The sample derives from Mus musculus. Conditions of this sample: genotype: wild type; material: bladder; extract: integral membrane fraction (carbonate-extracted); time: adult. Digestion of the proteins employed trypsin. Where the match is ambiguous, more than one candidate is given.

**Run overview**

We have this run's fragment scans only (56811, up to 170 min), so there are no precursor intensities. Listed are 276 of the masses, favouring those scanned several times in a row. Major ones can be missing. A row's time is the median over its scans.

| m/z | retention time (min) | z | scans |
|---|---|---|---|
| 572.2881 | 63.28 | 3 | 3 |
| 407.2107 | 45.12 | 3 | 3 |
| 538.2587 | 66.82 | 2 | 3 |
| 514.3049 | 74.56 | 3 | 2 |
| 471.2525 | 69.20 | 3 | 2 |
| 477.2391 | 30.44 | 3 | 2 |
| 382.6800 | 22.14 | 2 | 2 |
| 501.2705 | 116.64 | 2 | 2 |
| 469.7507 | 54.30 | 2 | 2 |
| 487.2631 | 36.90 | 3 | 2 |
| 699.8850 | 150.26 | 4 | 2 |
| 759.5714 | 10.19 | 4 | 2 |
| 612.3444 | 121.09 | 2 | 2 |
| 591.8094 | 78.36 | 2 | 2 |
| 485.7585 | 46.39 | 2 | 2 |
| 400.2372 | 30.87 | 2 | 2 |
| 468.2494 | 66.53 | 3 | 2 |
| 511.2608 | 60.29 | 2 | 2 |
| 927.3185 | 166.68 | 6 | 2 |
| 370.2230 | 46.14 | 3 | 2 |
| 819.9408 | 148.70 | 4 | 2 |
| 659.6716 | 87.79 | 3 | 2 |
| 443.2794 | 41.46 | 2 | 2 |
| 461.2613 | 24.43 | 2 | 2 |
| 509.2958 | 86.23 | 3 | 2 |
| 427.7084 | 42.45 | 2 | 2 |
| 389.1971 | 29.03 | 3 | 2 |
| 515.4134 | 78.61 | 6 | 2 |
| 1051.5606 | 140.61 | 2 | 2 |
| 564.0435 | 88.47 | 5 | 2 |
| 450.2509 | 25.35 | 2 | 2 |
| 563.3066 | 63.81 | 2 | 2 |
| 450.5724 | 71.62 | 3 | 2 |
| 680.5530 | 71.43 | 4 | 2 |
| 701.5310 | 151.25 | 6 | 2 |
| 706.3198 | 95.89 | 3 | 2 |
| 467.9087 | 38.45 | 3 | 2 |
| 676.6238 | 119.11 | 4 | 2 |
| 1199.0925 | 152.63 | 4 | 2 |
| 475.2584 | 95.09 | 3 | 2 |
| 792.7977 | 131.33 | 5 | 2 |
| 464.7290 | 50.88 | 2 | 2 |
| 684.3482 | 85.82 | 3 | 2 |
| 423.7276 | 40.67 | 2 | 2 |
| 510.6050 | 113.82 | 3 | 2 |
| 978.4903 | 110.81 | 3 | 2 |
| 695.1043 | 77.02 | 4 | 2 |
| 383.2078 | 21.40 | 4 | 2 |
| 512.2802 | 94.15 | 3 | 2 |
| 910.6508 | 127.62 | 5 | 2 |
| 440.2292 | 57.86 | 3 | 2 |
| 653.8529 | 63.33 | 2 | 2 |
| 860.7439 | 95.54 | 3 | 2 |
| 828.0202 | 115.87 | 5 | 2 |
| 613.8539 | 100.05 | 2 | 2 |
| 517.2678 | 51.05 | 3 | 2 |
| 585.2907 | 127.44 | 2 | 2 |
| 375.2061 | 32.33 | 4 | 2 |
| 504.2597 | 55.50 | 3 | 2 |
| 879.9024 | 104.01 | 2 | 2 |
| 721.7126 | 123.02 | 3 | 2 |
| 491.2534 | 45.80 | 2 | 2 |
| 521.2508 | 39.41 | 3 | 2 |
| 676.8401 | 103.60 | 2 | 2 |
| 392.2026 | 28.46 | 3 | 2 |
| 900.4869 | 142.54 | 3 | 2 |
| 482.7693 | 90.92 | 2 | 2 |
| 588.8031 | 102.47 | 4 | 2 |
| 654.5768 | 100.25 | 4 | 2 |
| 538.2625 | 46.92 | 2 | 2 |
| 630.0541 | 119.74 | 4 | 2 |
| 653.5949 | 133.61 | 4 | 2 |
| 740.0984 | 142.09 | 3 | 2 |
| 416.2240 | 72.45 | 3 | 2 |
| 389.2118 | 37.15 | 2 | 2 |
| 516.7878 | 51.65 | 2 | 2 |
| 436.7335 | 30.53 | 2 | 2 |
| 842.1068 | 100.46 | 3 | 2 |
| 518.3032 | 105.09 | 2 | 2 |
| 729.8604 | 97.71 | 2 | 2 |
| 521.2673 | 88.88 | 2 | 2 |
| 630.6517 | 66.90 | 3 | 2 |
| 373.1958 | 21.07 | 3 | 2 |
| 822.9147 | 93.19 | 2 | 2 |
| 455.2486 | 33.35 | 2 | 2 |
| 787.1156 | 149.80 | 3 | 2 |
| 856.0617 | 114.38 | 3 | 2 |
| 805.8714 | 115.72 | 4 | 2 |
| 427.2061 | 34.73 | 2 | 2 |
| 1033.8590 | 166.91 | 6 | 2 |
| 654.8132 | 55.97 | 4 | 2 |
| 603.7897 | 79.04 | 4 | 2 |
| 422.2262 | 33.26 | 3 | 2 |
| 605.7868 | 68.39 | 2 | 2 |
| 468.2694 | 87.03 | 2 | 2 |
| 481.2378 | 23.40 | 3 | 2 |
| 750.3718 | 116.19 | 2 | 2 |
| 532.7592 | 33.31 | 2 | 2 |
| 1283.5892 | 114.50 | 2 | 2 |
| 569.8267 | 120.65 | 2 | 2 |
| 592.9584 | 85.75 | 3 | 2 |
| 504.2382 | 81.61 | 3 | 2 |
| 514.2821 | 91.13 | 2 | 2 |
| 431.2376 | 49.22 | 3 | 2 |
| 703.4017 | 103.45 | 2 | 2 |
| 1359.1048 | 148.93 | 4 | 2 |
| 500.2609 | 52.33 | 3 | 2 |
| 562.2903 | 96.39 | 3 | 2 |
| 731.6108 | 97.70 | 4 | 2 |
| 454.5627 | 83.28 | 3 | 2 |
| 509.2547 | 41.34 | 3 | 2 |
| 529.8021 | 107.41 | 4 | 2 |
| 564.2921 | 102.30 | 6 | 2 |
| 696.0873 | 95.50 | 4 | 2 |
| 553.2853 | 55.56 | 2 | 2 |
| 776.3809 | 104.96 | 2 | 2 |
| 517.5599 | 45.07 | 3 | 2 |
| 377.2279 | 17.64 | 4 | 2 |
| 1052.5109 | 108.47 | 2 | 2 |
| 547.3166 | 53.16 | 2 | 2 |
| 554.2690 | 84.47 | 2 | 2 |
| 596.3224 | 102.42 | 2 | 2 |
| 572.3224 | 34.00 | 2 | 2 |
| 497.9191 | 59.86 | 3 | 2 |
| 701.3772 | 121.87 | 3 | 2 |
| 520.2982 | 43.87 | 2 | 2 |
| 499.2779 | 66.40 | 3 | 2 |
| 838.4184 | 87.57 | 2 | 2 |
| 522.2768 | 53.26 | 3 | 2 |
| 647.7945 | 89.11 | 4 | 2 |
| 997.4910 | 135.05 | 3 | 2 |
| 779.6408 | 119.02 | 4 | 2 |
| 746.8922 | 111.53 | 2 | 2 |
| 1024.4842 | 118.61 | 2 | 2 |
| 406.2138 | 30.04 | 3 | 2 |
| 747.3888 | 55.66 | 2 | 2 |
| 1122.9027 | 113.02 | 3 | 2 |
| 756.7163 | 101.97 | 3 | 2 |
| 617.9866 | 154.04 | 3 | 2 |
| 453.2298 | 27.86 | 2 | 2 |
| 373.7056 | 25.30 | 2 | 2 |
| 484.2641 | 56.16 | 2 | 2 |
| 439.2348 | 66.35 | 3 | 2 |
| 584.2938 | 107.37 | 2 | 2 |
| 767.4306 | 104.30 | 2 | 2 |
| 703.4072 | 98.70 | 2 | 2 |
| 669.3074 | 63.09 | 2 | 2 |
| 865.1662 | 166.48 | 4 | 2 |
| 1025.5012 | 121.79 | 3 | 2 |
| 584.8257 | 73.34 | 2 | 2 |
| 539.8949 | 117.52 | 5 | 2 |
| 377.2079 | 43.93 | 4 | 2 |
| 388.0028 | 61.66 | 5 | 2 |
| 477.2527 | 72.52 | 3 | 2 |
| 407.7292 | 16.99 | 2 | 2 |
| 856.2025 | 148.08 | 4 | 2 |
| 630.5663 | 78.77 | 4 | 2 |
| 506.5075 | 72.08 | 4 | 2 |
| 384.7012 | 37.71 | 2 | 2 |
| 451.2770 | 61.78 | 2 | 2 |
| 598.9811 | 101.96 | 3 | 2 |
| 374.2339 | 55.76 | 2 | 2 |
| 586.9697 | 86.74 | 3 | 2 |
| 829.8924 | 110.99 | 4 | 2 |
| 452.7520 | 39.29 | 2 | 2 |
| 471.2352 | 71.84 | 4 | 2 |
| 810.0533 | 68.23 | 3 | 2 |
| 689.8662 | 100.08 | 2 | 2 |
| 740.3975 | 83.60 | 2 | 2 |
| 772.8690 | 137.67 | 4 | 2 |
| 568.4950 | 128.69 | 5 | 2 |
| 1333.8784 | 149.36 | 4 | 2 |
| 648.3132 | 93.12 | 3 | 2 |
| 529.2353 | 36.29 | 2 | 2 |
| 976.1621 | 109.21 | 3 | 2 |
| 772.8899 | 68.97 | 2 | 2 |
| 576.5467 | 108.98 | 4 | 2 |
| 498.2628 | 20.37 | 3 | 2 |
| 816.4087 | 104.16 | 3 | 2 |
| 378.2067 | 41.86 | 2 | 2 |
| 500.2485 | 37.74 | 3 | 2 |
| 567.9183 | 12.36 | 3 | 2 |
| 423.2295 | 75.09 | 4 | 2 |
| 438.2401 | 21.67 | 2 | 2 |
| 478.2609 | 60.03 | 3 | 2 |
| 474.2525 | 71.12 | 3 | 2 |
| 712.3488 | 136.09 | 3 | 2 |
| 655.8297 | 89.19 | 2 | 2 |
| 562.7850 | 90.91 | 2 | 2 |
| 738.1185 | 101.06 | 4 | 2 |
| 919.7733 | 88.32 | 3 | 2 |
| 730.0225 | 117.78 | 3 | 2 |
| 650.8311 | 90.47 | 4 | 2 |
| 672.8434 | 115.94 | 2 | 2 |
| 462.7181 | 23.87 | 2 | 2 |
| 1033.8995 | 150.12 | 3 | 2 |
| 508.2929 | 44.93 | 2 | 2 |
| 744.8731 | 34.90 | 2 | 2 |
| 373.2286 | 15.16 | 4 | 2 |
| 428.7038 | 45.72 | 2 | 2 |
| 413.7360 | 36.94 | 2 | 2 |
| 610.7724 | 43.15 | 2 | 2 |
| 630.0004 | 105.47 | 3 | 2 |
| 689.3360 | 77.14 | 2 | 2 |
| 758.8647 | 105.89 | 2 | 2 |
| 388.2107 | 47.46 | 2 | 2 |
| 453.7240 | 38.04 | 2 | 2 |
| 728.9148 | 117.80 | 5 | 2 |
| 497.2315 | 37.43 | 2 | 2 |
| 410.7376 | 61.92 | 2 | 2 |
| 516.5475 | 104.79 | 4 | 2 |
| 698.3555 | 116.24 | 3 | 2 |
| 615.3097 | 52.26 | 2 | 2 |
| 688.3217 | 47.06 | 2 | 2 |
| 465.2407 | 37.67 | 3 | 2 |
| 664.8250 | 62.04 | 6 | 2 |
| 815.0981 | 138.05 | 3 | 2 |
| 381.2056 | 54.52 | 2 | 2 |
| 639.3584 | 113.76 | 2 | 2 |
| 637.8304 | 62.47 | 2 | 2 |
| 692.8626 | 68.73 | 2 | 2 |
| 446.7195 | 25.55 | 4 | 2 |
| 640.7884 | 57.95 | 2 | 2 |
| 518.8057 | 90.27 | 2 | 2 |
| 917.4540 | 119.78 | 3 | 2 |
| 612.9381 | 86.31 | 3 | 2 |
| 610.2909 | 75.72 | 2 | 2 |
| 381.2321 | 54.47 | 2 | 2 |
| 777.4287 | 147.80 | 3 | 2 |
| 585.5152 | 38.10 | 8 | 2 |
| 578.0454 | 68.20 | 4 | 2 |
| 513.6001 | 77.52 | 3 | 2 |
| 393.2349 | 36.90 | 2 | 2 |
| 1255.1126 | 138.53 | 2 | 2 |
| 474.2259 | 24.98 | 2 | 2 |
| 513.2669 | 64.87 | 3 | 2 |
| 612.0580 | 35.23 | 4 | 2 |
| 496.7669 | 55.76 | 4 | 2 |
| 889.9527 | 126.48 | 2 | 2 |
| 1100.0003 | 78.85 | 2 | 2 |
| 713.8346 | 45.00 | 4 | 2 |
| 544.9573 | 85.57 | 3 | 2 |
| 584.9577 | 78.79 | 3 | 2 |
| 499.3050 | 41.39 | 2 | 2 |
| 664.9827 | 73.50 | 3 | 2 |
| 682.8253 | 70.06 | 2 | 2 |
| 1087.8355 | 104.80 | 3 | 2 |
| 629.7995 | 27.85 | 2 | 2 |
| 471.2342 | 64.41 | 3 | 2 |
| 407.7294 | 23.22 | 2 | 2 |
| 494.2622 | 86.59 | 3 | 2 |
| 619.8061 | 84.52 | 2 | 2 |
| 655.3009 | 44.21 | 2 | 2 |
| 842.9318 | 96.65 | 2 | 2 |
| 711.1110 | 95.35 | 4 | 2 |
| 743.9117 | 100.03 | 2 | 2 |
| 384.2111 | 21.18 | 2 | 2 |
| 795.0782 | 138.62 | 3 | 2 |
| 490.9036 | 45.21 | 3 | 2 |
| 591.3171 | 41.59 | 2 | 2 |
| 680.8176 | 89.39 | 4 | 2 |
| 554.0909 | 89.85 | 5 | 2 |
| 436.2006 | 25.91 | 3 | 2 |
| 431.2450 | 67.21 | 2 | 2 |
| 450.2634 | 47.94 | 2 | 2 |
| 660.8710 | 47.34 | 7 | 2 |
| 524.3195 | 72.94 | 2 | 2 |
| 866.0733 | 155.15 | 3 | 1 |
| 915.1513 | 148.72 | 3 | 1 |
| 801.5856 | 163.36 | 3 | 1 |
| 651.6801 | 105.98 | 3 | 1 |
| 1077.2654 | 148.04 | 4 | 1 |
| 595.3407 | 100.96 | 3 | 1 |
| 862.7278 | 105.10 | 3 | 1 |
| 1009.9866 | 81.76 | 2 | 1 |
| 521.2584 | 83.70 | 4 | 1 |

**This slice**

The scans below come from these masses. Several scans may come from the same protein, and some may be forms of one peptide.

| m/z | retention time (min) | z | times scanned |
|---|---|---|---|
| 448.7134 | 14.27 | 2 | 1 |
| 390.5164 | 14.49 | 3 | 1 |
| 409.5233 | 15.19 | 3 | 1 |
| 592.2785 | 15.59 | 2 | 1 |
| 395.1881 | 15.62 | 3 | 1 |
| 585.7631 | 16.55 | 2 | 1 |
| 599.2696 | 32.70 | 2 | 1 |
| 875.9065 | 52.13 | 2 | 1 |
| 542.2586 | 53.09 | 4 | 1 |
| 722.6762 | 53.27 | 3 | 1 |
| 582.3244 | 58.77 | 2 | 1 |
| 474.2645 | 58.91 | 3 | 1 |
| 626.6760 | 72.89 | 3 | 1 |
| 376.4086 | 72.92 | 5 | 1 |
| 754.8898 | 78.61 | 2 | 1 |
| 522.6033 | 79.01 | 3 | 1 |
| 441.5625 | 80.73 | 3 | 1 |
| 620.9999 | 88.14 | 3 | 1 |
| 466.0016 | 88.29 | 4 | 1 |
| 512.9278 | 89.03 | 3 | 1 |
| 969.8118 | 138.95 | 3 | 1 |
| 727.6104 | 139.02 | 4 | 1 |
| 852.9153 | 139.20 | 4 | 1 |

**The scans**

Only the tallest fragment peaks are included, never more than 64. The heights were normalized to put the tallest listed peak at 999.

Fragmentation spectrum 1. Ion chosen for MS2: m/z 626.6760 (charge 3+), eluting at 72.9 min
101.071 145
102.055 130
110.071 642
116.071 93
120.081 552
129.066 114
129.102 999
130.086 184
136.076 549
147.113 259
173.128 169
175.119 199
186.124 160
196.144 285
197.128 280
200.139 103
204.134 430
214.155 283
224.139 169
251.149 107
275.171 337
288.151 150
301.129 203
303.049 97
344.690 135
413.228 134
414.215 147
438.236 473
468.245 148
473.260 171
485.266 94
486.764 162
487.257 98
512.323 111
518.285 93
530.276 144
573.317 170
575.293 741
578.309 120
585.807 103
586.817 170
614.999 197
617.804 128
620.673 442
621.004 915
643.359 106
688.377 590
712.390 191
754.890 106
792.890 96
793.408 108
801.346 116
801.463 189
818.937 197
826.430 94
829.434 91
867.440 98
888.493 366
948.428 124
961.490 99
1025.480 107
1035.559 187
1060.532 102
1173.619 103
Peak labels: 147.113 y1, 204.134 y2, 275.171 y3, 438.236 y4, 575.293 y5, 288.151 y5²⁺, 688.377 y6, 344.690 y6²⁺, 801.463 y7, 888.493 y8, 1035.559 y9, 518.285 y9²⁺, 754.890 y13²⁺, 818.937 y14²⁺, 485.266 b4, 129.102 y1-H2O, 130.086 y1-NH3, 186.124 y2-H2O, 224.139 b2-H2O, 468.245 b4-NH3, 826.430 b7-NH3, 413.228 b7-H2O²⁺, 486.764 b8-H2O²⁺, 487.257 b8-NH3²⁺, 1060.532 b9-NH3, 530.276 b9-H2O²⁺, 1173.619 b10-NH3, 586.817 b10-H2O²⁺, 643.359 b11-H2O²⁺, 829.434 b14-NH3²⁺, 101.071 a1, 214.155 a2, 620.673 precursor-H2O³⁺, 621.004 precursor-NH3³⁺, 129.066 internal AG, 251.149 internal IH, 301.129 internal HY, 414.215 internal IHY, 102.055 imm. E, 110.071 imm. H, 120.081 imm. F, 136.076 imm. Y
First choice: QLKDKTEFSIIHYAGK
P(correct): 99%
From: Myosin-11 (Myh11, O08638)

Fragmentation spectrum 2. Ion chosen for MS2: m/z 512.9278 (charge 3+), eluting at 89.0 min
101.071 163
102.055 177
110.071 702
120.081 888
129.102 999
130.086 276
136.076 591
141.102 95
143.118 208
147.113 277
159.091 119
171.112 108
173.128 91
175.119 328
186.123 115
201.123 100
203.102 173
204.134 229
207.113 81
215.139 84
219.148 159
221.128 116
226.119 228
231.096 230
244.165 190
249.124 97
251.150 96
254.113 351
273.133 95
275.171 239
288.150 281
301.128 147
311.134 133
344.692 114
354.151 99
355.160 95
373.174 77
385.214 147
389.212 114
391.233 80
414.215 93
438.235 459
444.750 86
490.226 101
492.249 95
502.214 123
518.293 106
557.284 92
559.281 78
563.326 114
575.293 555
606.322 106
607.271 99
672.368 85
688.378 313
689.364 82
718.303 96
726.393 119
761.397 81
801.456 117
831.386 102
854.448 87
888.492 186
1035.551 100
Relative to scan 1, this peptide measures about 341.24 Da lighter. The peaks in common include scan 1's y3, y4, y5, y5²⁺, y6, y6²⁺, y7 and y8.
Peak labels: 147.113 y1, 204.134 y2, 275.171 y3, 438.235 y4, 575.293 y5, 288.150 y5²⁺, 688.378 y6, 344.692 y6²⁺, 801.456 y7, 888.492 y8, 444.750 y8²⁺, 373.174 b3, 502.214 b4, 129.102 y1-H2O, 130.086 y1-NH3, 186.123 y2-H2O, 254.113 b2-H2O, 355.160 b3-H2O, 718.303 b6-H2O, 831.386 b7-H2O, 173.128 internal SI-CO, 201.123 internal SI, 203.102 internal TE-CO, 231.096 internal TE, 251.150 internal IH, 273.133 internal HY-CO, 301.128 internal HY, 414.215 internal IHY, 102.055 imm. E, 110.071 imm. H, 120.081 imm. F, 136.076 imm. Y
First choice: [Formyl]-DKTEFSIIHYAGK
P(correct): 75%
Runners-up: DKT[Formyl]EFSIIHYAGK (10%)
Same sequence; the site is what is uncertain.
From: Myosin-11 (Myh11, O08638)

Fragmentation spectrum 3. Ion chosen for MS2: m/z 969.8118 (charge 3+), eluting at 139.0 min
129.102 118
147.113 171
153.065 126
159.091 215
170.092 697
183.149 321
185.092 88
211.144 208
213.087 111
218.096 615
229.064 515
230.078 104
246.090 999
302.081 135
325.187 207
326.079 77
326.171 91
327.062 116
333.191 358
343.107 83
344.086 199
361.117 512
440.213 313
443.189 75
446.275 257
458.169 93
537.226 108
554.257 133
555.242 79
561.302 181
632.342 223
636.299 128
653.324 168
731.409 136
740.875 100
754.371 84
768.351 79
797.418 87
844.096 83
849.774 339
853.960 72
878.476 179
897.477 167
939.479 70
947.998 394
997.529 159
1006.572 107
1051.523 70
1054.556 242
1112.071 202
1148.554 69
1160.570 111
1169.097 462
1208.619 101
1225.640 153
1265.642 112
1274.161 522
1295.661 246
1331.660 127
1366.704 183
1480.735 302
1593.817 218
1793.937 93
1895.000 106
Peak labels: 147.113 y1, 333.191 y2, 446.275 y3, 561.302 y4, 632.342 y5, 731.409 y6, 878.476 y7, 1006.572 y8, 1208.619 y10, 1295.661 y11, 1366.704 y12, 1480.735 y13, 740.875 y13²⁺, 1593.817 y14, 797.418 y14²⁺, 853.960 y15²⁺, 1793.937 y16, 897.477 y16²⁺, 1895.000 y17, 947.998 y17²⁺, 997.529 y18²⁺, 1054.556 y19²⁺, 1112.071 y20²⁺, 1169.097 y21²⁺, 1225.640 y22²⁺, 1274.161 y23²⁺, 849.774 y23³⁺, 1331.660 y24²⁺, 246.090 b2, 361.117 b3, 458.169 b4, 129.102 y1-H2O, 939.479 y17-NH3²⁺, 1160.570 y21-NH3²⁺, 1265.642 y23-NH3²⁺, 229.064 b2-NH3, 343.107 b3-H2O, 344.086 b3-NH3, 218.096 a2, 183.149 internal PL-CO, 185.092 internal DP-CO, 211.144 internal PL, 213.087 internal DP, 230.078 internal ND, 325.187 internal PLN, 326.171 internal DPL, 440.213 internal DPLN, 443.189 internal NDNV, 554.257 internal PLNDN, 653.324 internal PLNDNV, 159.091 imm. W
First choice: NMDPLNDNVTSLLNASSDKFVADLWK
P(correct): 99%
From: Myosin-11 (Myh11, O08638)

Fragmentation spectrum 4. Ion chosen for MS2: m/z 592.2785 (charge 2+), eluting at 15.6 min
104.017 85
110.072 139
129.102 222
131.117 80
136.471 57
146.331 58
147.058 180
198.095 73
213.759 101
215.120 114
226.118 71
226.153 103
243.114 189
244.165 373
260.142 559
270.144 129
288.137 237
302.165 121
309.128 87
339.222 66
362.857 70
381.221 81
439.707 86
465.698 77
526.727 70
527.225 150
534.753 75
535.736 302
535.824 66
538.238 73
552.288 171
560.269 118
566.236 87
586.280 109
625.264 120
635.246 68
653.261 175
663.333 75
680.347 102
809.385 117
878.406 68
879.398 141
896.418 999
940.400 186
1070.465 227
Peak labels: 244.165 y2, 381.221 y3, 552.288 y5, 680.347 y6, 809.385 y7, 896.418 y8, 1070.465 y9, 535.736 y9²⁺, 288.137 b2, 940.400 b8, 129.102 y1-H2O, 226.153 y2-H2O, 878.406 y8-H2O, 879.398 y8-NH3, 439.707 y8-H2O²⁺, 526.727 y9-H2O²⁺, 527.225 y9-NH3²⁺, 260.142 a2, 309.128 internal GNH, 110.072 imm. H
First choice: LC[Propionamide]SEQGNHPK
P(correct): 90%
From: Myosin-11 (Myh11, O08638)

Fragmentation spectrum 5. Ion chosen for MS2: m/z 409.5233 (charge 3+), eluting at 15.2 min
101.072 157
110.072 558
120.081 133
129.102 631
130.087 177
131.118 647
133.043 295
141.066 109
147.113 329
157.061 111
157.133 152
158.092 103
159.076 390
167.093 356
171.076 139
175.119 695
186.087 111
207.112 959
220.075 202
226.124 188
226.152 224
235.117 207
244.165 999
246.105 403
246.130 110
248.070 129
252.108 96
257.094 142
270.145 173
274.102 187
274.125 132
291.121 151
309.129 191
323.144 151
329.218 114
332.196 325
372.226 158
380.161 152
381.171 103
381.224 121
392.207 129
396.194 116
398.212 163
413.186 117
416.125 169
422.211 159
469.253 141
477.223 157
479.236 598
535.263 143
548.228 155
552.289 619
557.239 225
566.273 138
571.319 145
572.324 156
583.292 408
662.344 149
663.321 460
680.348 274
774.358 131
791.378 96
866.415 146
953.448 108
Compared with scan 4, the neutral mass is about 43.01 Da heavier. The peaks in common include scan 4's y2, y3, y5 and y6. Shifted by that mass, divided by the ion's charge: scan 4's y9²⁺ to 557.239.
Peak labels: 147.113 y1, 244.165 y2, 381.224 y3, 552.289 y5, 680.348 y6, 866.415 y7, 953.448 y8, 477.223 y8²⁺, 557.239 y9²⁺, 274.125 b2, 129.102 y1-H2O, 130.087 y1-NH3, 535.263 y5-NH3, 663.321 y6-NH3, 548.228 y9-H2O²⁺, 246.130 a2, 309.129 internal GNH, 101.072 imm. Q, 110.072 imm. H, 133.043 imm. C(cam)
First choice: LC[Carbamidomethyl]SE[Carbamidomethyl]QGNHPK
P(correct): 90%
From: Myosin-11 (Myh11, O08638)

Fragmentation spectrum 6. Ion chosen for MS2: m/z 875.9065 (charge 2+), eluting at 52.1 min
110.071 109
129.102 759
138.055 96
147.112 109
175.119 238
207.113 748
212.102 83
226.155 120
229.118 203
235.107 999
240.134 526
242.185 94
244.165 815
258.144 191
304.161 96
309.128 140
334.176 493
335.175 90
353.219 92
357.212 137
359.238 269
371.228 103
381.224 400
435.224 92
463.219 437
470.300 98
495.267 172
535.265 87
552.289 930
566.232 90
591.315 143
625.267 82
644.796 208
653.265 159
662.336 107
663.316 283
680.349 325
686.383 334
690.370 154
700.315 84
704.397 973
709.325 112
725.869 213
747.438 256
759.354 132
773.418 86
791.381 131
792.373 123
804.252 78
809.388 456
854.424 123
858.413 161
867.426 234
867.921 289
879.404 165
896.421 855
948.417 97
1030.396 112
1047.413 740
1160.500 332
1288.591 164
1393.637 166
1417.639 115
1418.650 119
Compared with scan 5, this peptide measures about 524.25 Da heavier. Shared peaks include that scan's y1, y2, y3, y5 and y6.
Peak labels: 147.112 y1, 244.165 y2, 381.224 y3, 495.267 y4, 552.289 y5, 680.349 y6, 809.388 y7, 896.421 y8, 1047.413 y9, 1160.500 y10, 1288.591 y11, 644.796 y11²⁺, 1417.639 y12, 709.325 y12²⁺, 235.107 b2, 334.176 b3, 463.219 b4, 591.315 b5, 704.397 b6, 129.102 y1-H2O, 226.155 y2-H2O, 535.265 y5-NH3, 663.316 y6-NH3, 791.381 y7-H2O, 879.404 y8-NH3, 1030.396 y9-NH3, 700.315 y12-H2O²⁺, 686.383 b6-H2O, 207.113 a2, 435.224 a4, 229.118 internal VE, 240.134 internal EK-H2O, 242.185 internal KL, 258.144 internal EK, 309.128 internal GNH, 353.219 internal EKL-H2O, 357.212 internal VEK, 371.228 internal EKL, 470.300 internal VEKL, 110.071 imm. H, 1418.650 y12 13C
First choice: SFVEKLC[Trioxidation]SEQGNHPK
P(correct): 90%
From: Myosin-11 (Myh11, O08638)

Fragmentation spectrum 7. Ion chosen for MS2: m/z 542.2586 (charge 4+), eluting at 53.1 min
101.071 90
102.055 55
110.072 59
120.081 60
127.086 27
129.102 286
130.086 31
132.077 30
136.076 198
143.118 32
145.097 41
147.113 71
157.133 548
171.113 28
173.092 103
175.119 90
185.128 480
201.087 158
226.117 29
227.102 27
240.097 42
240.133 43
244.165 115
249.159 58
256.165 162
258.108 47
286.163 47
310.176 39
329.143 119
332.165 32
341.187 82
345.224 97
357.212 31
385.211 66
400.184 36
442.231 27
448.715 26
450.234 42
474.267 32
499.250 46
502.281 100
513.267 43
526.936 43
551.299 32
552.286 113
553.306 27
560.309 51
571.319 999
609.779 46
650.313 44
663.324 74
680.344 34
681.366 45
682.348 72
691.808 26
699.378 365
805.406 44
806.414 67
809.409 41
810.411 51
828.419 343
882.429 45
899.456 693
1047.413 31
Peak labels: 147.113 y1, 244.165 y2, 552.286 y5, 680.344 y6, 448.715 y8²⁺, 1047.413 y9, 173.092 b2, 650.313 b6, 560.309 b10²⁺, 129.102 y1-H2O, 130.086 y1-NH3, 663.324 y6-NH3, 332.165 y6-NH3²⁺, 551.299 b10-H2O²⁺, 145.097 a2, 101.071 imm. Q, 102.055 imm. E, 110.072 imm. H, 120.081 imm. F
First choice: ATDKSFVEKLC[Trioxidation]SEQGNHPK
P(correct): 40%
From: Myosin-11 (Myh11, O08638), if the peptide is right

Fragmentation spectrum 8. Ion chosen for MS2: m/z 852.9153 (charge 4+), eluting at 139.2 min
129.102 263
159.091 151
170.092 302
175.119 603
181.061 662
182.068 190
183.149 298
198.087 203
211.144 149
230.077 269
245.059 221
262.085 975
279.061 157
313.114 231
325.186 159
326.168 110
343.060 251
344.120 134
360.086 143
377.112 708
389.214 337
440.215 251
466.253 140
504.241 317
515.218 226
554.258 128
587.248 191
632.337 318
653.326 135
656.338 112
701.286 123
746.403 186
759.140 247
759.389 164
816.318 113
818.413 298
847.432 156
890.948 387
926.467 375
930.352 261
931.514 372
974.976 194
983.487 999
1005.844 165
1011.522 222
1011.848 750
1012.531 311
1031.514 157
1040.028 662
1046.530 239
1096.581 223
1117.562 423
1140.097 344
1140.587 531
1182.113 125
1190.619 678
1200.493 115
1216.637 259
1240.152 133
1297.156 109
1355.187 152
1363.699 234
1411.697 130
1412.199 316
Peak labels: 175.119 y1, 389.214 y3, 504.241 y4, 632.337 y5, 818.413 y6, 466.253 y7²⁺, 1046.530 y8, 1117.562 y9, 1216.637 y10, 1363.699 y11, 746.403 y12²⁺, 847.432 y14²⁺, 890.948 y15²⁺, 926.467 y16²⁺, 983.487 y17²⁺, 1040.028 y18²⁺, 1096.581 y19²⁺, 1140.097 y20²⁺, 1190.619 y21²⁺, 1240.152 y22²⁺, 1297.156 y23²⁺, 1411.697 y25²⁺, 1011.522 y27³⁺, 262.085 b2, 377.112 b3, 587.248 b5, 701.286 b6, 816.318 b7, 930.352 b8, 974.976 y17-NH3²⁺, 1031.514 y18-NH3²⁺, 1182.113 y21-NH3²⁺, 198.087 b2-CH4SO, 245.059 b2-NH3, 313.114 b3-CH4SO, 360.086 b3-NH3, 1200.493 b11-NH3, 183.149 internal PL-CO, 211.144 internal PL, 230.077 internal ND, 325.186 internal PLN, 326.168 internal DPL, 344.120 internal NDN, 440.215 internal DPLN, 554.258 internal PLNDN, 653.326 internal PLNDNV, 159.091 imm. W, 1011.848 y27³⁺ 13C, 1412.199 y25²⁺ 13C
First choice: NM[Oxidation]DPLNDNVTSLLNASSDKFVADLWKDVDR
P(correct): 99%
From: Myosin-11 (Myh11, O08638)

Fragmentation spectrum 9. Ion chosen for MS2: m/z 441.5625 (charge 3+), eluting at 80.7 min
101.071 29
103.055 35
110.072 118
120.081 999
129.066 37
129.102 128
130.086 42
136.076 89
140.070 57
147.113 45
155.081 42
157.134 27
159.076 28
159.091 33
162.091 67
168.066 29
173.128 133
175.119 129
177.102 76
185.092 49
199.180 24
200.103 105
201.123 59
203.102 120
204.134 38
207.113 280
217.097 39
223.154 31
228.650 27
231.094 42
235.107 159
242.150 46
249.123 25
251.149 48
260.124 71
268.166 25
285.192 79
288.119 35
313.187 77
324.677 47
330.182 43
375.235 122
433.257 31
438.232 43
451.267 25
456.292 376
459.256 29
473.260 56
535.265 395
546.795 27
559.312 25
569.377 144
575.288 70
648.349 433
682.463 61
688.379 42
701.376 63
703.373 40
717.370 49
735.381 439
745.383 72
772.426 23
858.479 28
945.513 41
Peak labels: no ion series assigned
First choice: no confident match

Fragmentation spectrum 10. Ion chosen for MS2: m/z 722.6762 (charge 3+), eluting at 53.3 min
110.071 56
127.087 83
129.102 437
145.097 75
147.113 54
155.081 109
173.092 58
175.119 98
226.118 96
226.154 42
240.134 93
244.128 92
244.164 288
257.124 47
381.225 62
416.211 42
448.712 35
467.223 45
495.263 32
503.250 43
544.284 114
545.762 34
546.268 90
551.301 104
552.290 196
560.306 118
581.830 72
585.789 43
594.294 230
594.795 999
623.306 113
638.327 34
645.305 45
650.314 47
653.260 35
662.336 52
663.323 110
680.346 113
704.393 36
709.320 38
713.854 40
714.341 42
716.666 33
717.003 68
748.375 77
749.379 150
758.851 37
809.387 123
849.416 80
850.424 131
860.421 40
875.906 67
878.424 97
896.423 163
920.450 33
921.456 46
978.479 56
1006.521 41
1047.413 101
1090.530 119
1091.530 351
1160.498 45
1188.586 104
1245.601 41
Against scan 6, this peptide measures about 415.21 Da heavier. The peaks in common include scan 6's y4, y5, y6, y7, y8, y9, y10 and y12²⁺. Moved by the same mass: scan 6's b2 to 650.314 (b6 here), b3 to 749.379 (b7 here), b4 to 878.424 (b8 here), b5 to 1006.521 (b9 here).
Peak labels: 147.113 y1, 244.164 y2, 381.225 y3, 495.263 y4, 552.290 y5, 680.346 y6, 809.387 y7, 896.423 y8, 448.712 y8²⁺, 1047.413 y9, 1160.498 y10, 709.320 y12²⁺, 758.851 y13²⁺, 875.906 y15²⁺, 173.092 b2, 416.211 b4, 503.250 b5, 650.314 b6, 749.379 b7, 878.424 b8, 1006.521 b9, 560.306 b10²⁺, 129.102 y1-H2O, 226.154 y2-H2O, 663.323 y6-NH3, 155.081 b2-H2O, 860.421 b8-H2O, 551.301 b10-H2O²⁺, 145.097 a2, 850.424 a8, 716.666 precursor-H2O³⁺, 717.003 precursor-NH3³⁺, 110.071 imm. H
First choice: ATDKSFVEKLC[Trioxidation]SEQGNHPK
P(correct): 90%
From: Myosin-11 (Myh11, O08638)

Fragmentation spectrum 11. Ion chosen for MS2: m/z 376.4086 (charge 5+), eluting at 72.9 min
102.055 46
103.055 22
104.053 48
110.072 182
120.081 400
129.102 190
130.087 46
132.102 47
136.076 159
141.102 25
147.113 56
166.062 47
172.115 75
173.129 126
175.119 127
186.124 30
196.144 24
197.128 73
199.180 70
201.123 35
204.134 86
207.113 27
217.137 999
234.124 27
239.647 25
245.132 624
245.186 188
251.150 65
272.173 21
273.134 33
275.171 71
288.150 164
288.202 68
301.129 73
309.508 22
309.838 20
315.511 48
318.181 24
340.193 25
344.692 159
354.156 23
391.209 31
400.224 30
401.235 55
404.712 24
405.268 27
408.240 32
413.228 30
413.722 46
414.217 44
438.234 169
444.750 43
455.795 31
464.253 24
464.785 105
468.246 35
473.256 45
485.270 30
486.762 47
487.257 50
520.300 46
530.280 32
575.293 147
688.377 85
Same neutral mass as scan 1, at another charge and at about the same time. Recurring here: that scan's y1, y2, y3, y4, y5, y5²⁺, y6 and y6²⁺.
Peak labels: 147.113 y1, 204.134 y2, 275.171 y3, 438.234 y4, 575.293 y5, 288.150 y5²⁺, 688.377 y6, 344.692 y6²⁺, 401.235 y7²⁺, 444.750 y8²⁺, 485.270 b4, 129.102 y1-H2O, 130.087 y1-NH3, 186.124 y2-H2O, 468.246 b4-NH3, 413.228 b7-H2O²⁺, 413.722 b7-NH3²⁺, 486.762 b8-H2O²⁺, 487.257 b8-NH3²⁺, 530.280 b9-H2O²⁺, 102.055 imm. E, 110.072 imm. H, 120.081 imm. F, 136.076 imm. Y
First choice: QLKDKTEFSIIHYAGK
P(correct): 99%
From: Myosin-11 (Myh11, O08638)

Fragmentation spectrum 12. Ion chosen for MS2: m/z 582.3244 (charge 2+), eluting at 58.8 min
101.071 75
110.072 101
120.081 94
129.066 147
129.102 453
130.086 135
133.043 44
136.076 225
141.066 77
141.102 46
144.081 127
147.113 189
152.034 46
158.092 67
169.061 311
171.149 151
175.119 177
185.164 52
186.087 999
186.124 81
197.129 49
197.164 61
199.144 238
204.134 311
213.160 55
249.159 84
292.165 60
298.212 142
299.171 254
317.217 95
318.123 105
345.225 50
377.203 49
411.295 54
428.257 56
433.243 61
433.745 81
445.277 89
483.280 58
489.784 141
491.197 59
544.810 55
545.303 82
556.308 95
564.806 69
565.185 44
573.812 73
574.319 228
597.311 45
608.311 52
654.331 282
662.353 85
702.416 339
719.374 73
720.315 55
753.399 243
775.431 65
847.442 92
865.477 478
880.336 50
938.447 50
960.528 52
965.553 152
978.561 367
Peak labels: 147.113 y1, 204.134 y2, 317.217 y3, 445.277 y4, 574.319 y5, 702.416 y6, 865.477 y7, 433.243 y7²⁺, 978.561 y8, 489.784 y8²⁺, 186.087 b2, 299.171 b3, 719.374 b6, 129.102 y1-H2O, 130.086 y1-NH3, 186.124 y2-H2O, 556.308 y5-H2O, 544.810 y9-H2O²⁺, 545.303 y9-NH3²⁺, 169.061 b2-NH3, 158.092 a2, 573.812 precursor-NH3²⁺, 292.165 internal YK, 101.071 imm. Q, 136.076 imm. Y
First choice: GQLYKEQLGK
P(correct): 99%
From: Myosin-11 (Myh11, O08638)

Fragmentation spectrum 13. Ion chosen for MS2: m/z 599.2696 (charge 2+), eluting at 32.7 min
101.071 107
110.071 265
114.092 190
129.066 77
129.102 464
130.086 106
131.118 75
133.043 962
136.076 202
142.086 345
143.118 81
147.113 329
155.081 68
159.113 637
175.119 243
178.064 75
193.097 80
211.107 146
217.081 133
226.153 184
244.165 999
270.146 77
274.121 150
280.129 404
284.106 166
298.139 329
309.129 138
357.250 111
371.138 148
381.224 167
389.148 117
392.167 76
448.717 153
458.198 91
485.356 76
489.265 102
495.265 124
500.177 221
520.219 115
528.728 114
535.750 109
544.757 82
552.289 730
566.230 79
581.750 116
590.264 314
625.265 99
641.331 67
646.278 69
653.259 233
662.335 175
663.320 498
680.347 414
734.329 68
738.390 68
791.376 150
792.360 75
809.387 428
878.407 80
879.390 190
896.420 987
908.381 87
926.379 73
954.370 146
Compared with scan 5, the neutral mass is about 29.02 Da lighter. The peaks in common include scan 5's y1, y2, y3, y5 and y6.
Peak labels: 147.113 y1, 244.165 y2, 381.224 y3, 495.265 y4, 552.289 y5, 680.347 y6, 809.387 y7, 896.420 y8, 448.717 y8²⁺, 528.728 y9²⁺, 142.086 b1, 389.148 b3, 954.370 b8, 129.102 y1-H2O, 130.086 y1-NH3, 226.153 y2-H2O, 663.320 y6-NH3, 791.376 y7-H2O, 792.360 y7-NH3, 878.407 y8-H2O, 879.390 y8-NH3, 520.219 y9-NH3²⁺, 284.106 b2-H2O, 371.138 b3-H2O, 500.177 b4-H2O, 114.092 a1, 274.121 a2, 926.379 a8, 590.264 precursor-H2O²⁺, 217.081 internal SE, 309.129 internal GNH, 101.071 imm. Q, 110.071 imm. H, 133.043 imm. C(cam)
First choice: [Formyl]-LC[Carbamidomethyl]SEQGNHPK
P(correct): 90%
From: Myosin-11 (Myh11, O08638)

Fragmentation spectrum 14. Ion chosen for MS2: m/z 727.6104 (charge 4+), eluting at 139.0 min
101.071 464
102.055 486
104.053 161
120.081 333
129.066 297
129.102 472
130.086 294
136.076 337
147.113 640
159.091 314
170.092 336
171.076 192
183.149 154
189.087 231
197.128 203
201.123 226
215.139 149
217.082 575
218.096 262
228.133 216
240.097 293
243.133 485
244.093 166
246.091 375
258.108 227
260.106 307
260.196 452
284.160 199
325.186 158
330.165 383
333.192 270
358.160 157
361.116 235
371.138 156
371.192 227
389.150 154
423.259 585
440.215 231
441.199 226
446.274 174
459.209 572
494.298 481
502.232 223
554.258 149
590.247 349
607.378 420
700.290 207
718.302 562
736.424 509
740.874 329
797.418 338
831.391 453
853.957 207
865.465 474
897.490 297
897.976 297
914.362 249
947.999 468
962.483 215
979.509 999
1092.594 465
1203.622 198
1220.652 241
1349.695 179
Same neutral mass as scan 3, in a different charge state and at about the same time. Recurring here: scan 3's b3, y1, y2, y3, y13²⁺, y14²⁺, y15²⁺ and y17²⁺.
Peak labels: 147.113 y1, 333.192 y2, 446.274 y3, 740.874 y13²⁺, 797.418 y14²⁺, 853.957 y15²⁺, 947.999 y17²⁺, 246.091 b2, 361.116 b3, 914.362 b8, 129.102 y1-H2O, 130.086 y1-NH3, 218.096 a2, 325.186 internal PLN, 440.215 internal DPLN, 554.258 internal PLNDN, 104.053 imm. M, 120.081 imm. F, 159.091 imm. W
First choice: NMDPLNDNVTSLLNASSDKFVADLWK
P(correct): 90%
From: Myosin-11 (Myh11, O08638)
Apparently also in the isolation window: TDLEMQIEQLNEELAYLK [z=3] - 217.082 b2, 260.196 y2, 330.165 b3, 423.259 y3, 459.209 b4, 494.298 y4, 590.247 b5, 607.378 y5, 718.302 b6, 736.424 y6, 831.391 b7, 865.465 y7, 979.509 y8, 1092.594 y9, 1220.652 y10, 1349.695 y11

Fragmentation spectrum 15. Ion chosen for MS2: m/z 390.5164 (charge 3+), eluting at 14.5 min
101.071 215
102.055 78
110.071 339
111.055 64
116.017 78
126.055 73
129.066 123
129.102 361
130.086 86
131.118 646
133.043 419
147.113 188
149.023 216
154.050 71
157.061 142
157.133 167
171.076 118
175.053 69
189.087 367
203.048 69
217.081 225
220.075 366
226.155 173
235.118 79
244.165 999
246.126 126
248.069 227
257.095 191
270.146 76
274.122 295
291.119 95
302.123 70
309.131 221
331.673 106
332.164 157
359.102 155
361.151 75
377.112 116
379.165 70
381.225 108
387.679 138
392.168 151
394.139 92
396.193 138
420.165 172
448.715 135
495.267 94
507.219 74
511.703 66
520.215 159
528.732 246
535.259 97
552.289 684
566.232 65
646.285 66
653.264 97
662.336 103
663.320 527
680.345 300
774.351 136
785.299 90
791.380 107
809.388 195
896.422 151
Compared with scan 5, the neutral mass is about 57.02 Da lighter. Shared peaks include scan 5's b2, y1, y2, y3, y5 and y6. Moved by the same mass, divided by the ion's charge: scan 5's y7 to 809.388, y8 to 896.422, y8²⁺ to 448.715, y9²⁺ to 528.732.
Peak labels: 147.113 y1, 244.165 y2, 381.225 y3, 495.267 y4, 552.289 y5, 680.345 y6, 809.388 y7, 896.422 y8, 448.715 y8²⁺, 528.732 y9²⁺, 274.122 b2, 361.151 b3, 129.102 y1-H2O, 130.086 y1-NH3, 226.155 y2-H2O, 535.259 y5-NH3, 663.320 y6-NH3, 332.164 y6-NH3²⁺, 791.380 y7-H2O, 396.193 y7-H2O²⁺, 520.215 y9-NH3²⁺, 246.126 a2, 189.087 internal SE-CO, 217.081 internal SE, 220.075 internal C[Carbamidomethyl]S-CO, 235.118 internal HP, 248.069 internal C[Carbamidomethyl]S, 309.131 internal GNH, 359.102 internal C[Carbamidomethyl]SE-H2O, 377.112 internal C[Carbamidomethyl]SE, 101.071 imm. Q, 102.055 imm. E, 110.071 imm. H, 133.043 imm. C(cam)
First choice: LC[Carbamidomethyl]SEQGNHPK
P(correct): 99%
From: Myosin-11 (Myh11, O08638)

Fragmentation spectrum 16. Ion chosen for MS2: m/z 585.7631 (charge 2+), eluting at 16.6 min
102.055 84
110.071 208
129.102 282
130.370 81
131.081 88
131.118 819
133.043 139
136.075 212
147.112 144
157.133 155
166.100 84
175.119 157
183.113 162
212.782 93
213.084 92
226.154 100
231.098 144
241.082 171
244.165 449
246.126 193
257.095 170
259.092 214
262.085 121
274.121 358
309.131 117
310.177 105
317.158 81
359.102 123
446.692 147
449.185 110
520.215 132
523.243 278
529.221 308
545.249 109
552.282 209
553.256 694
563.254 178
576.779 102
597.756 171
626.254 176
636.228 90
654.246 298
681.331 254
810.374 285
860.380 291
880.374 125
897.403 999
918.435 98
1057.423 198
Against scan 15, this peptide measures about 0.98 Da heavier. The peaks in common include scan 15's b2, y1, y2 and y5. Moved by the same mass, divided by the ion's charge: that scan's y6 to 681.331, y7 to 810.374, y8 to 897.403, y9²⁺ to 529.221.
Peak labels: 147.112 y1, 244.165 y2, 552.282 y5, 681.331 y6, 810.374 y7, 897.403 y8, 1057.423 y9, 529.221 y9²⁺, 274.121 b2, 129.102 y1-H2O, 226.154 y2-H2O, 880.374 y8-NH3, 520.215 y9-H2O²⁺, 246.126 a2, 309.131 internal GNH, 102.055 imm. E, 110.071 imm. H, 133.043 imm. C(cam)
First choice: LC[Carbamidomethyl]SEQ[Deamidated]GNHPK
P(correct): 90%
Runners-up: LC[Carbamidomethyl]SEQGN[Deamidated]HPK (10%)
Same sequence; the site is what is uncertain.
From: Myosin-11 (Myh11, O08638)

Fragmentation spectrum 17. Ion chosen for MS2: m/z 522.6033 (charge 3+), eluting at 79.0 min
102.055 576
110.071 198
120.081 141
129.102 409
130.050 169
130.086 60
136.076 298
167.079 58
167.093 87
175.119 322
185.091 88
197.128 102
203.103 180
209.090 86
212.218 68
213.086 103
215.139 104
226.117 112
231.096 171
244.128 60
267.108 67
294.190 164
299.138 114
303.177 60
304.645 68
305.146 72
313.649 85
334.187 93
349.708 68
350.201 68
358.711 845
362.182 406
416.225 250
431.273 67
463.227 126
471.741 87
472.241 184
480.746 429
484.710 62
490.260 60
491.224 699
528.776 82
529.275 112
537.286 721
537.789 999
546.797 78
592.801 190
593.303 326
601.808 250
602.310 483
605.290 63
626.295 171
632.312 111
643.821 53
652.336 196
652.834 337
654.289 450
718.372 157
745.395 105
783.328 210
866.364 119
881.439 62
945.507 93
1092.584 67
Peak labels: 632.312 y5, 745.395 y6, 945.507 y8, 1092.584 y9, 546.797 y9²⁺, 244.128 b2, 129.102 y1-H2O, 130.086 y1-NH3, 537.789 y9-H2O²⁺, 602.310 y10-H2O²⁺, 652.834 y11-H2O²⁺, 226.117 b2-H2O, 102.055 imm. E, 110.071 imm. H, 120.081 imm. F, 136.076 imm. Y
First choice: DKTEFSIIH[Carbamidomethyl]YAGK
P(correct): 35%
From: Myosin-11 (Myh11, O08638), if the peptide is right

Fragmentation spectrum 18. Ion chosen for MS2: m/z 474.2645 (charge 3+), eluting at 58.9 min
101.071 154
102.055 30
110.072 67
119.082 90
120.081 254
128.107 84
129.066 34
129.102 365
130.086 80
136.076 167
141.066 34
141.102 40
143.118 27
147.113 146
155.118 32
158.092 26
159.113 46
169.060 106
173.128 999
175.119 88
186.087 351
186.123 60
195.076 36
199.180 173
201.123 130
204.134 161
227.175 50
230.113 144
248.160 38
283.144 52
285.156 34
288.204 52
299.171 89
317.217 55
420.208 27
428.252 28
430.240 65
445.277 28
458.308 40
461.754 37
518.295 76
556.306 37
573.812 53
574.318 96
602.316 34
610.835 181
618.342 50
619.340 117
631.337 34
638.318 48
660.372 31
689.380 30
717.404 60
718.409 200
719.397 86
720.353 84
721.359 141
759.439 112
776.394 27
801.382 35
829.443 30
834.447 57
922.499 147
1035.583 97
Compared with scan 12, the neutral mass is about 257.14 Da heavier. The peaks in common include that scan's y1, y2, y3, y4 and y5.
Peak labels: 147.113 y1, 204.134 y2, 317.217 y3, 159.113 y3²⁺, 445.277 y4, 574.318 y5, 759.439 y6, 922.499 y7, 461.754 y7²⁺, 1035.583 y8, 518.295 y8²⁺, 610.835 y10²⁺, 660.372 y11²⁺, 201.123 b2, 129.102 y1-H2O, 130.086 y1-NH3, 186.123 y2-H2O, 428.252 y4-NH3, 556.306 y5-H2O, 573.812 y9-NH3²⁺, 602.316 y10-NH3²⁺, 173.128 a2, 158.092 internal GQ-CO, 186.087 internal GQ, 285.156 internal VGQ, 299.171 internal GQL, 101.071 imm. Q, 102.055 imm. E, 136.076 imm. Y
First choice: TVGQLYK[Carbamidomethyl]EQLGK
P(correct): 75%
From: Myosin-11 (Myh11, O08638), if the peptide is right

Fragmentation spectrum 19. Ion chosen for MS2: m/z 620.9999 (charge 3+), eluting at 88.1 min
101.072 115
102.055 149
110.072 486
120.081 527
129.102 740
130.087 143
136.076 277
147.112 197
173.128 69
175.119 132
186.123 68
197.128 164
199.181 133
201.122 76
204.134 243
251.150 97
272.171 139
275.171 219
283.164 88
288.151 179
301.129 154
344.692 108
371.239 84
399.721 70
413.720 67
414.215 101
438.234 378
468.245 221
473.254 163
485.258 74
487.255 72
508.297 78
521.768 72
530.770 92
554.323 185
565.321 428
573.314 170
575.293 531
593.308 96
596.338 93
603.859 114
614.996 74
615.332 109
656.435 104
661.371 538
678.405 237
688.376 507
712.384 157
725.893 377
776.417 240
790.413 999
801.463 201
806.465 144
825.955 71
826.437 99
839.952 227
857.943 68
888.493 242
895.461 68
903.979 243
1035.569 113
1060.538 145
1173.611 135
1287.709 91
Against scan 1, the neutral mass is about 17.03 Da lighter. Recurring here: scan 1's y4, y5, y5²⁺, y6, y6²⁺, y7, y8 and y9. Moved by the same mass: scan 1's b4 to 468.245.
Peak labels: 147.112 y1, 204.134 y2, 275.171 y3, 438.234 y4, 575.293 y5, 288.151 y5²⁺, 688.376 y6, 344.692 y6²⁺, 801.463 y7, 888.493 y8, 1035.569 y9, 468.245 b4, 596.338 b5, 826.437 b7, 413.720 b7²⁺, 487.255 b8²⁺, 1060.538 b9, 530.770 b9²⁺, 1173.611 b10, 712.384 b12²⁺, 857.943 b15²⁺, 129.102 y1-H2O, 130.087 y1-NH3, 186.123 y2-H2O, 521.768 b9-H2O²⁺, 197.128 a2, 614.996 precursor-H2O³⁺, 615.332 precursor-NH3³⁺, 173.128 internal SI-CO, 201.122 internal SI, 251.150 internal IH, 301.129 internal HY, 414.215 internal IHY, 101.072 imm. Q, 102.055 imm. E, 110.072 imm. H, 120.081 imm. F, 136.076 imm. Y
First choice: [Gln->pyro-Glu]-QLKDKTEFSIIHYAGK
P(correct): 99%
From: Myosin-11 (Myh11, O08638)

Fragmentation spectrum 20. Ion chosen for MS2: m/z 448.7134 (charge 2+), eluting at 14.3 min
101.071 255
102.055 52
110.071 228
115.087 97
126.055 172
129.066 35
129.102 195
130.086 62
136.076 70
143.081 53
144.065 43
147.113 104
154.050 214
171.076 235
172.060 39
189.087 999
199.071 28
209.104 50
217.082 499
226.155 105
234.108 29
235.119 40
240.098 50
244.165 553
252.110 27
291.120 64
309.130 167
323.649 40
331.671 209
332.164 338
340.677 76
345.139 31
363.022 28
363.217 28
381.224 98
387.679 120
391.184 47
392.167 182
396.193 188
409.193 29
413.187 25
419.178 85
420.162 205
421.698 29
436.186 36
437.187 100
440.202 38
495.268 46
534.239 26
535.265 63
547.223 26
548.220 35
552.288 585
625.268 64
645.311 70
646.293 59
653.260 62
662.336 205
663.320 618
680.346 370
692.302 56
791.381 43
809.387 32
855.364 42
Against scan 15, this peptide measures about 273.12 Da lighter. Shared peaks include scan 15's y1, y2, y3, y4, y5, y6 and y7.
Peak labels: 147.113 y1, 244.165 y2, 381.224 y3, 495.268 y4, 552.288 y5, 680.346 y6, 340.677 y6²⁺, 809.387 y7, 217.082 b2, 345.139 b3, 653.260 b6, 129.102 y1-H2O, 130.086 y1-NH3, 226.155 y2-H2O, 535.265 y5-NH3, 663.320 y6-NH3, 332.164 y6-NH3²⁺, 791.381 y7-H2O, 396.193 y7-H2O²⁺, 199.071 b2-H2O, 189.087 a2, 625.268 a6, 440.202 precursor-NH3²⁺, 235.119 internal HP, 252.110 internal NH, 309.130 internal GNH, 437.187 internal QGNH, 101.071 imm. Q, 102.055 imm. E, 110.071 imm. H
First choice: SEQGNHPK
P(correct): 99%
From: Myosin-11 (Myh11, O08638)

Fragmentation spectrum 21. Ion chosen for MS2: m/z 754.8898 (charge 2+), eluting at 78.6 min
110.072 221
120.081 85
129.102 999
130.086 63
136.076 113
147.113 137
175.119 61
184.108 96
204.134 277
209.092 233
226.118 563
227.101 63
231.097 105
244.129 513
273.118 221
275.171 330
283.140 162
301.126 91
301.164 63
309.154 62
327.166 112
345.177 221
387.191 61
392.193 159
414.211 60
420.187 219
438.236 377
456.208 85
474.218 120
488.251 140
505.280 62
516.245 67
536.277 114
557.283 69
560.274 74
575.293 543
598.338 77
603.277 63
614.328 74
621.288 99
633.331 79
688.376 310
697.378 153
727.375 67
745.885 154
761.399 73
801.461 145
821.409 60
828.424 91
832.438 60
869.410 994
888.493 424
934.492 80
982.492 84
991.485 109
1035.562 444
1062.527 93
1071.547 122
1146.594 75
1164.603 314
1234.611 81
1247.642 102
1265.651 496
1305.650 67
Compared with scan 1, the neutral mass is about 369.24 Da lighter. The peaks in common include that scan's y2, y3, y4, y5, y6, y7, y8 and y9.
Peak labels: 147.113 y1, 204.134 y2, 275.171 y3, 438.236 y4, 575.293 y5, 688.376 y6, 801.461 y7, 888.493 y8, 1035.562 y9, 1164.603 y10, 1265.651 y11, 633.331 y11²⁺, 697.378 y12²⁺, 244.129 b2, 345.177 b3, 474.218 b4, 621.288 b5, 821.409 b7, 934.492 b8, 1071.547 b9, 536.277 b9²⁺, 1234.611 b10, 1305.650 b11, 129.102 y1-H2O, 130.086 y1-NH3, 1146.594 y10-H2O, 1247.642 y11-H2O, 226.118 b2-H2O, 227.101 b2-NH3, 327.166 b3-H2O, 456.208 b4-H2O, 603.277 b5-H2O, 745.885 precursor-H2O²⁺, 231.097 internal TE, 414.211 internal IHY, 110.072 imm. H, 120.081 imm. F, 136.076 imm. Y
First choice: DKTEFSIIHYAGK
P(correct): 99%
From: Myosin-11 (Myh11, O08638)

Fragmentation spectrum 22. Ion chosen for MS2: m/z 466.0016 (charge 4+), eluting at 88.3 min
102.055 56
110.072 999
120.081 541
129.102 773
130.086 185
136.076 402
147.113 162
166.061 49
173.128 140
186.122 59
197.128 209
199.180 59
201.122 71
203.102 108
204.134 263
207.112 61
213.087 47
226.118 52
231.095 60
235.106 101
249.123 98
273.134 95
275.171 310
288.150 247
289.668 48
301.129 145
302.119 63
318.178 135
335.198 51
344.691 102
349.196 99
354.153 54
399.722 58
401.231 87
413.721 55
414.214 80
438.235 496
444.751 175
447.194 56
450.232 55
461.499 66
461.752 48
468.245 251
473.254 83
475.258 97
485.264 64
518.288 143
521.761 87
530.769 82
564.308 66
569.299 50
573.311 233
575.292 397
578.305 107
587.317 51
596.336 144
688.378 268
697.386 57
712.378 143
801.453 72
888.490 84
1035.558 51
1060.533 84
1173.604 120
The same neutral mass as scan 19, in a different charge state and at about the same time. The peaks in common include that scan's y4, y5, y5²⁺, y6, y6²⁺, y7, y8 and y9.
Peak labels: 147.113 y1, 204.134 y2, 275.171 y3, 438.235 y4, 575.292 y5, 288.150 y5²⁺, 688.378 y6, 344.691 y6²⁺, 801.453 y7, 401.231 y7²⁺, 888.490 y8, 444.751 y8²⁺, 1035.558 y9, 518.288 y9²⁺, 468.245 b4, 596.336 b5, 697.386 b6, 349.196 b6²⁺, 413.721 b7²⁺, 1060.533 b9, 530.769 b9²⁺, 1173.604 b10, 587.317 b10²⁺, 712.378 b12²⁺, 475.258 b12³⁺, 129.102 y1-H2O, 130.086 y1-NH3, 186.122 y2-H2O, 207.112 b2-H2O, 450.232 b4-H2O, 289.668 b5-H2O²⁺, 521.761 b9-H2O²⁺, 578.305 b10-H2O²⁺, 197.128 a2, 461.499 precursor-H2O⁴⁺, 461.752 precursor-NH3⁴⁺, 173.128 internal SI-CO, 201.122 internal SI, 203.102 internal TE-CO, 213.087 internal TE-H2O, 231.095 internal TE, 235.106 internal FS, 273.134 internal HY-CO, 301.129 internal HY, 414.214 internal IHY, 102.055 imm. E, 110.072 imm. H, 120.081 imm. F, 136.076 imm. Y
First choice: [Gln->pyro-Glu]-QLKDKTEFSIIHYAGK
P(correct): 99%
From: Myosin-11 (Myh11, O08638)

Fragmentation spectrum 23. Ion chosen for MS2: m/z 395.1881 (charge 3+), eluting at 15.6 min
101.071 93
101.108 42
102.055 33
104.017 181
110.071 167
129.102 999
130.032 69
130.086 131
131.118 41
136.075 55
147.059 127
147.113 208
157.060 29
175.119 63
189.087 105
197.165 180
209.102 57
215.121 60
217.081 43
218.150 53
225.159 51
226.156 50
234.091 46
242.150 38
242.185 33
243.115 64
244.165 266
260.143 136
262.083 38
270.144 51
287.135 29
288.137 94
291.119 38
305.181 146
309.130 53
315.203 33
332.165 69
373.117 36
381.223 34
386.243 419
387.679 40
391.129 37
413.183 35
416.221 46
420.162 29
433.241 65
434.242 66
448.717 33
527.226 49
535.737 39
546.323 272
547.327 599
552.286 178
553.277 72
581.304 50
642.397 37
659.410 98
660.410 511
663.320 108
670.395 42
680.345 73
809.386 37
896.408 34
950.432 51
Same neutral mass as scan 4, in a different charge state and at about the same time. Shared peaks include that scan's b2, y2, y3, y5, y6, y7, y8 and y9²⁺.
Peak labels: 147.113 y1, 244.165 y2, 381.223 y3, 552.286 y5, 680.345 y6, 809.386 y7, 896.408 y8, 448.717 y8²⁺, 535.737 y9²⁺, 288.137 b2, 129.102 y1-H2O, 130.086 y1-NH3, 226.156 y2-H2O, 663.320 y6-NH3, 332.165 y6-NH3²⁺, 527.226 y9-NH3²⁺, 260.143 a2, 309.130 internal GNH, 373.117 internal C[Propionamide]SE-H2O, 391.129 internal C[Propionamide]SE, 101.071 imm. Q, 101.108 imm. K, 102.055 imm. E, 110.071 imm. H
First choice: LC[Propionamide]SEQGNHPK
P(correct): 90%
From: Myosin-11 (Myh11, O08638)

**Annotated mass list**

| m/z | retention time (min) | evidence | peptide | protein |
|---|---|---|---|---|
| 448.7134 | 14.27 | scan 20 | SEQGNHPK | Myh11 |
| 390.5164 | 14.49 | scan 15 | LC[Carbamidomethyl]SEQGNHPK | Myh11 |
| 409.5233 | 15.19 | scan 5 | LC[Carbamidomethyl]SE[Carbamidomethyl]QGNHPK | Myh11 |
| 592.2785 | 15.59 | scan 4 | LC[Propionamide]SEQGNHPK | Myh11 |
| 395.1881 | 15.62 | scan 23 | LC[Propionamide]SEQGNHPK | Myh11 |
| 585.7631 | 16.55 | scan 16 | LC[Carbamidomethyl]SEQ[Deamidated]GNHPK (site uncertain) | Myh11 |
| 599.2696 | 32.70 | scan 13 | [Formyl]-LC[Carbamidomethyl]SEQGNHPK | Myh11 |
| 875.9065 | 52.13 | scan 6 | SFVEKLC[Trioxidation]SEQGNHPK | Myh11 |
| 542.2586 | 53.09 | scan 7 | ATDKSFVEKLC[Trioxidation]SEQGNHPK (only a guess) | Myh11, if the peptide is right |
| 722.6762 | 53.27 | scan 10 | ATDKSFVEKLC[Trioxidation]SEQGNHPK | Myh11 |
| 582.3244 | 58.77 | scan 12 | GQLYKEQLGK | Myh11 |
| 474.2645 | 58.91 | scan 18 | TVGQLYK[Carbamidomethyl]EQLGK (uncertain) | Myh11, if the peptide is right |
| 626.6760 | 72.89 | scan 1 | QLKDKTEFSIIHYAGK | Myh11 |
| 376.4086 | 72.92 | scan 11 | QLKDKTEFSIIHYAGK | Myh11 |
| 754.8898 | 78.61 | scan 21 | DKTEFSIIHYAGK | Myh11 |
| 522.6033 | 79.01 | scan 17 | DKTEFSIIH[Carbamidomethyl]YAGK (only a guess) | Myh11, if the peptide is right |
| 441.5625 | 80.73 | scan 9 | unknown | - |
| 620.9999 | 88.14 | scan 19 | [Gln->pyro-Glu]-QLKDKTEFSIIHYAGK | Myh11 |
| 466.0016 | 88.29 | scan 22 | [Gln->pyro-Glu]-QLKDKTEFSIIHYAGK | Myh11 |
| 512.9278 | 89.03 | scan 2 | [Formyl]-DKTEFSIIHYAGK (site uncertain) | Myh11 |
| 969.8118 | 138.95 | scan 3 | NMDPLNDNVTSLLNASSDKFVADLWK | Myh11 |
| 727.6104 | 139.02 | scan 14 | NMDPLNDNVTSLLNASSDKFVADLWK | Myh11 |
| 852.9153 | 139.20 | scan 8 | NM[Oxidation]DPLNDNVTSLLNASSDKFVADLWKDVDR | Myh11 |

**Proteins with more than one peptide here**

- Scans 1, 2, 3, 4, 5, 6, 8, 10, 11, 12, 13, 14, 15, 16, 19, 20, 21, 22 and 23: 9 peptides of Myosin-11 (Myh11, O08638). These scans cover residues 544-562, 568-583, 595-624 and 654-663 of its 1972 residues. Scans 7, 17 and 18 may belong here too.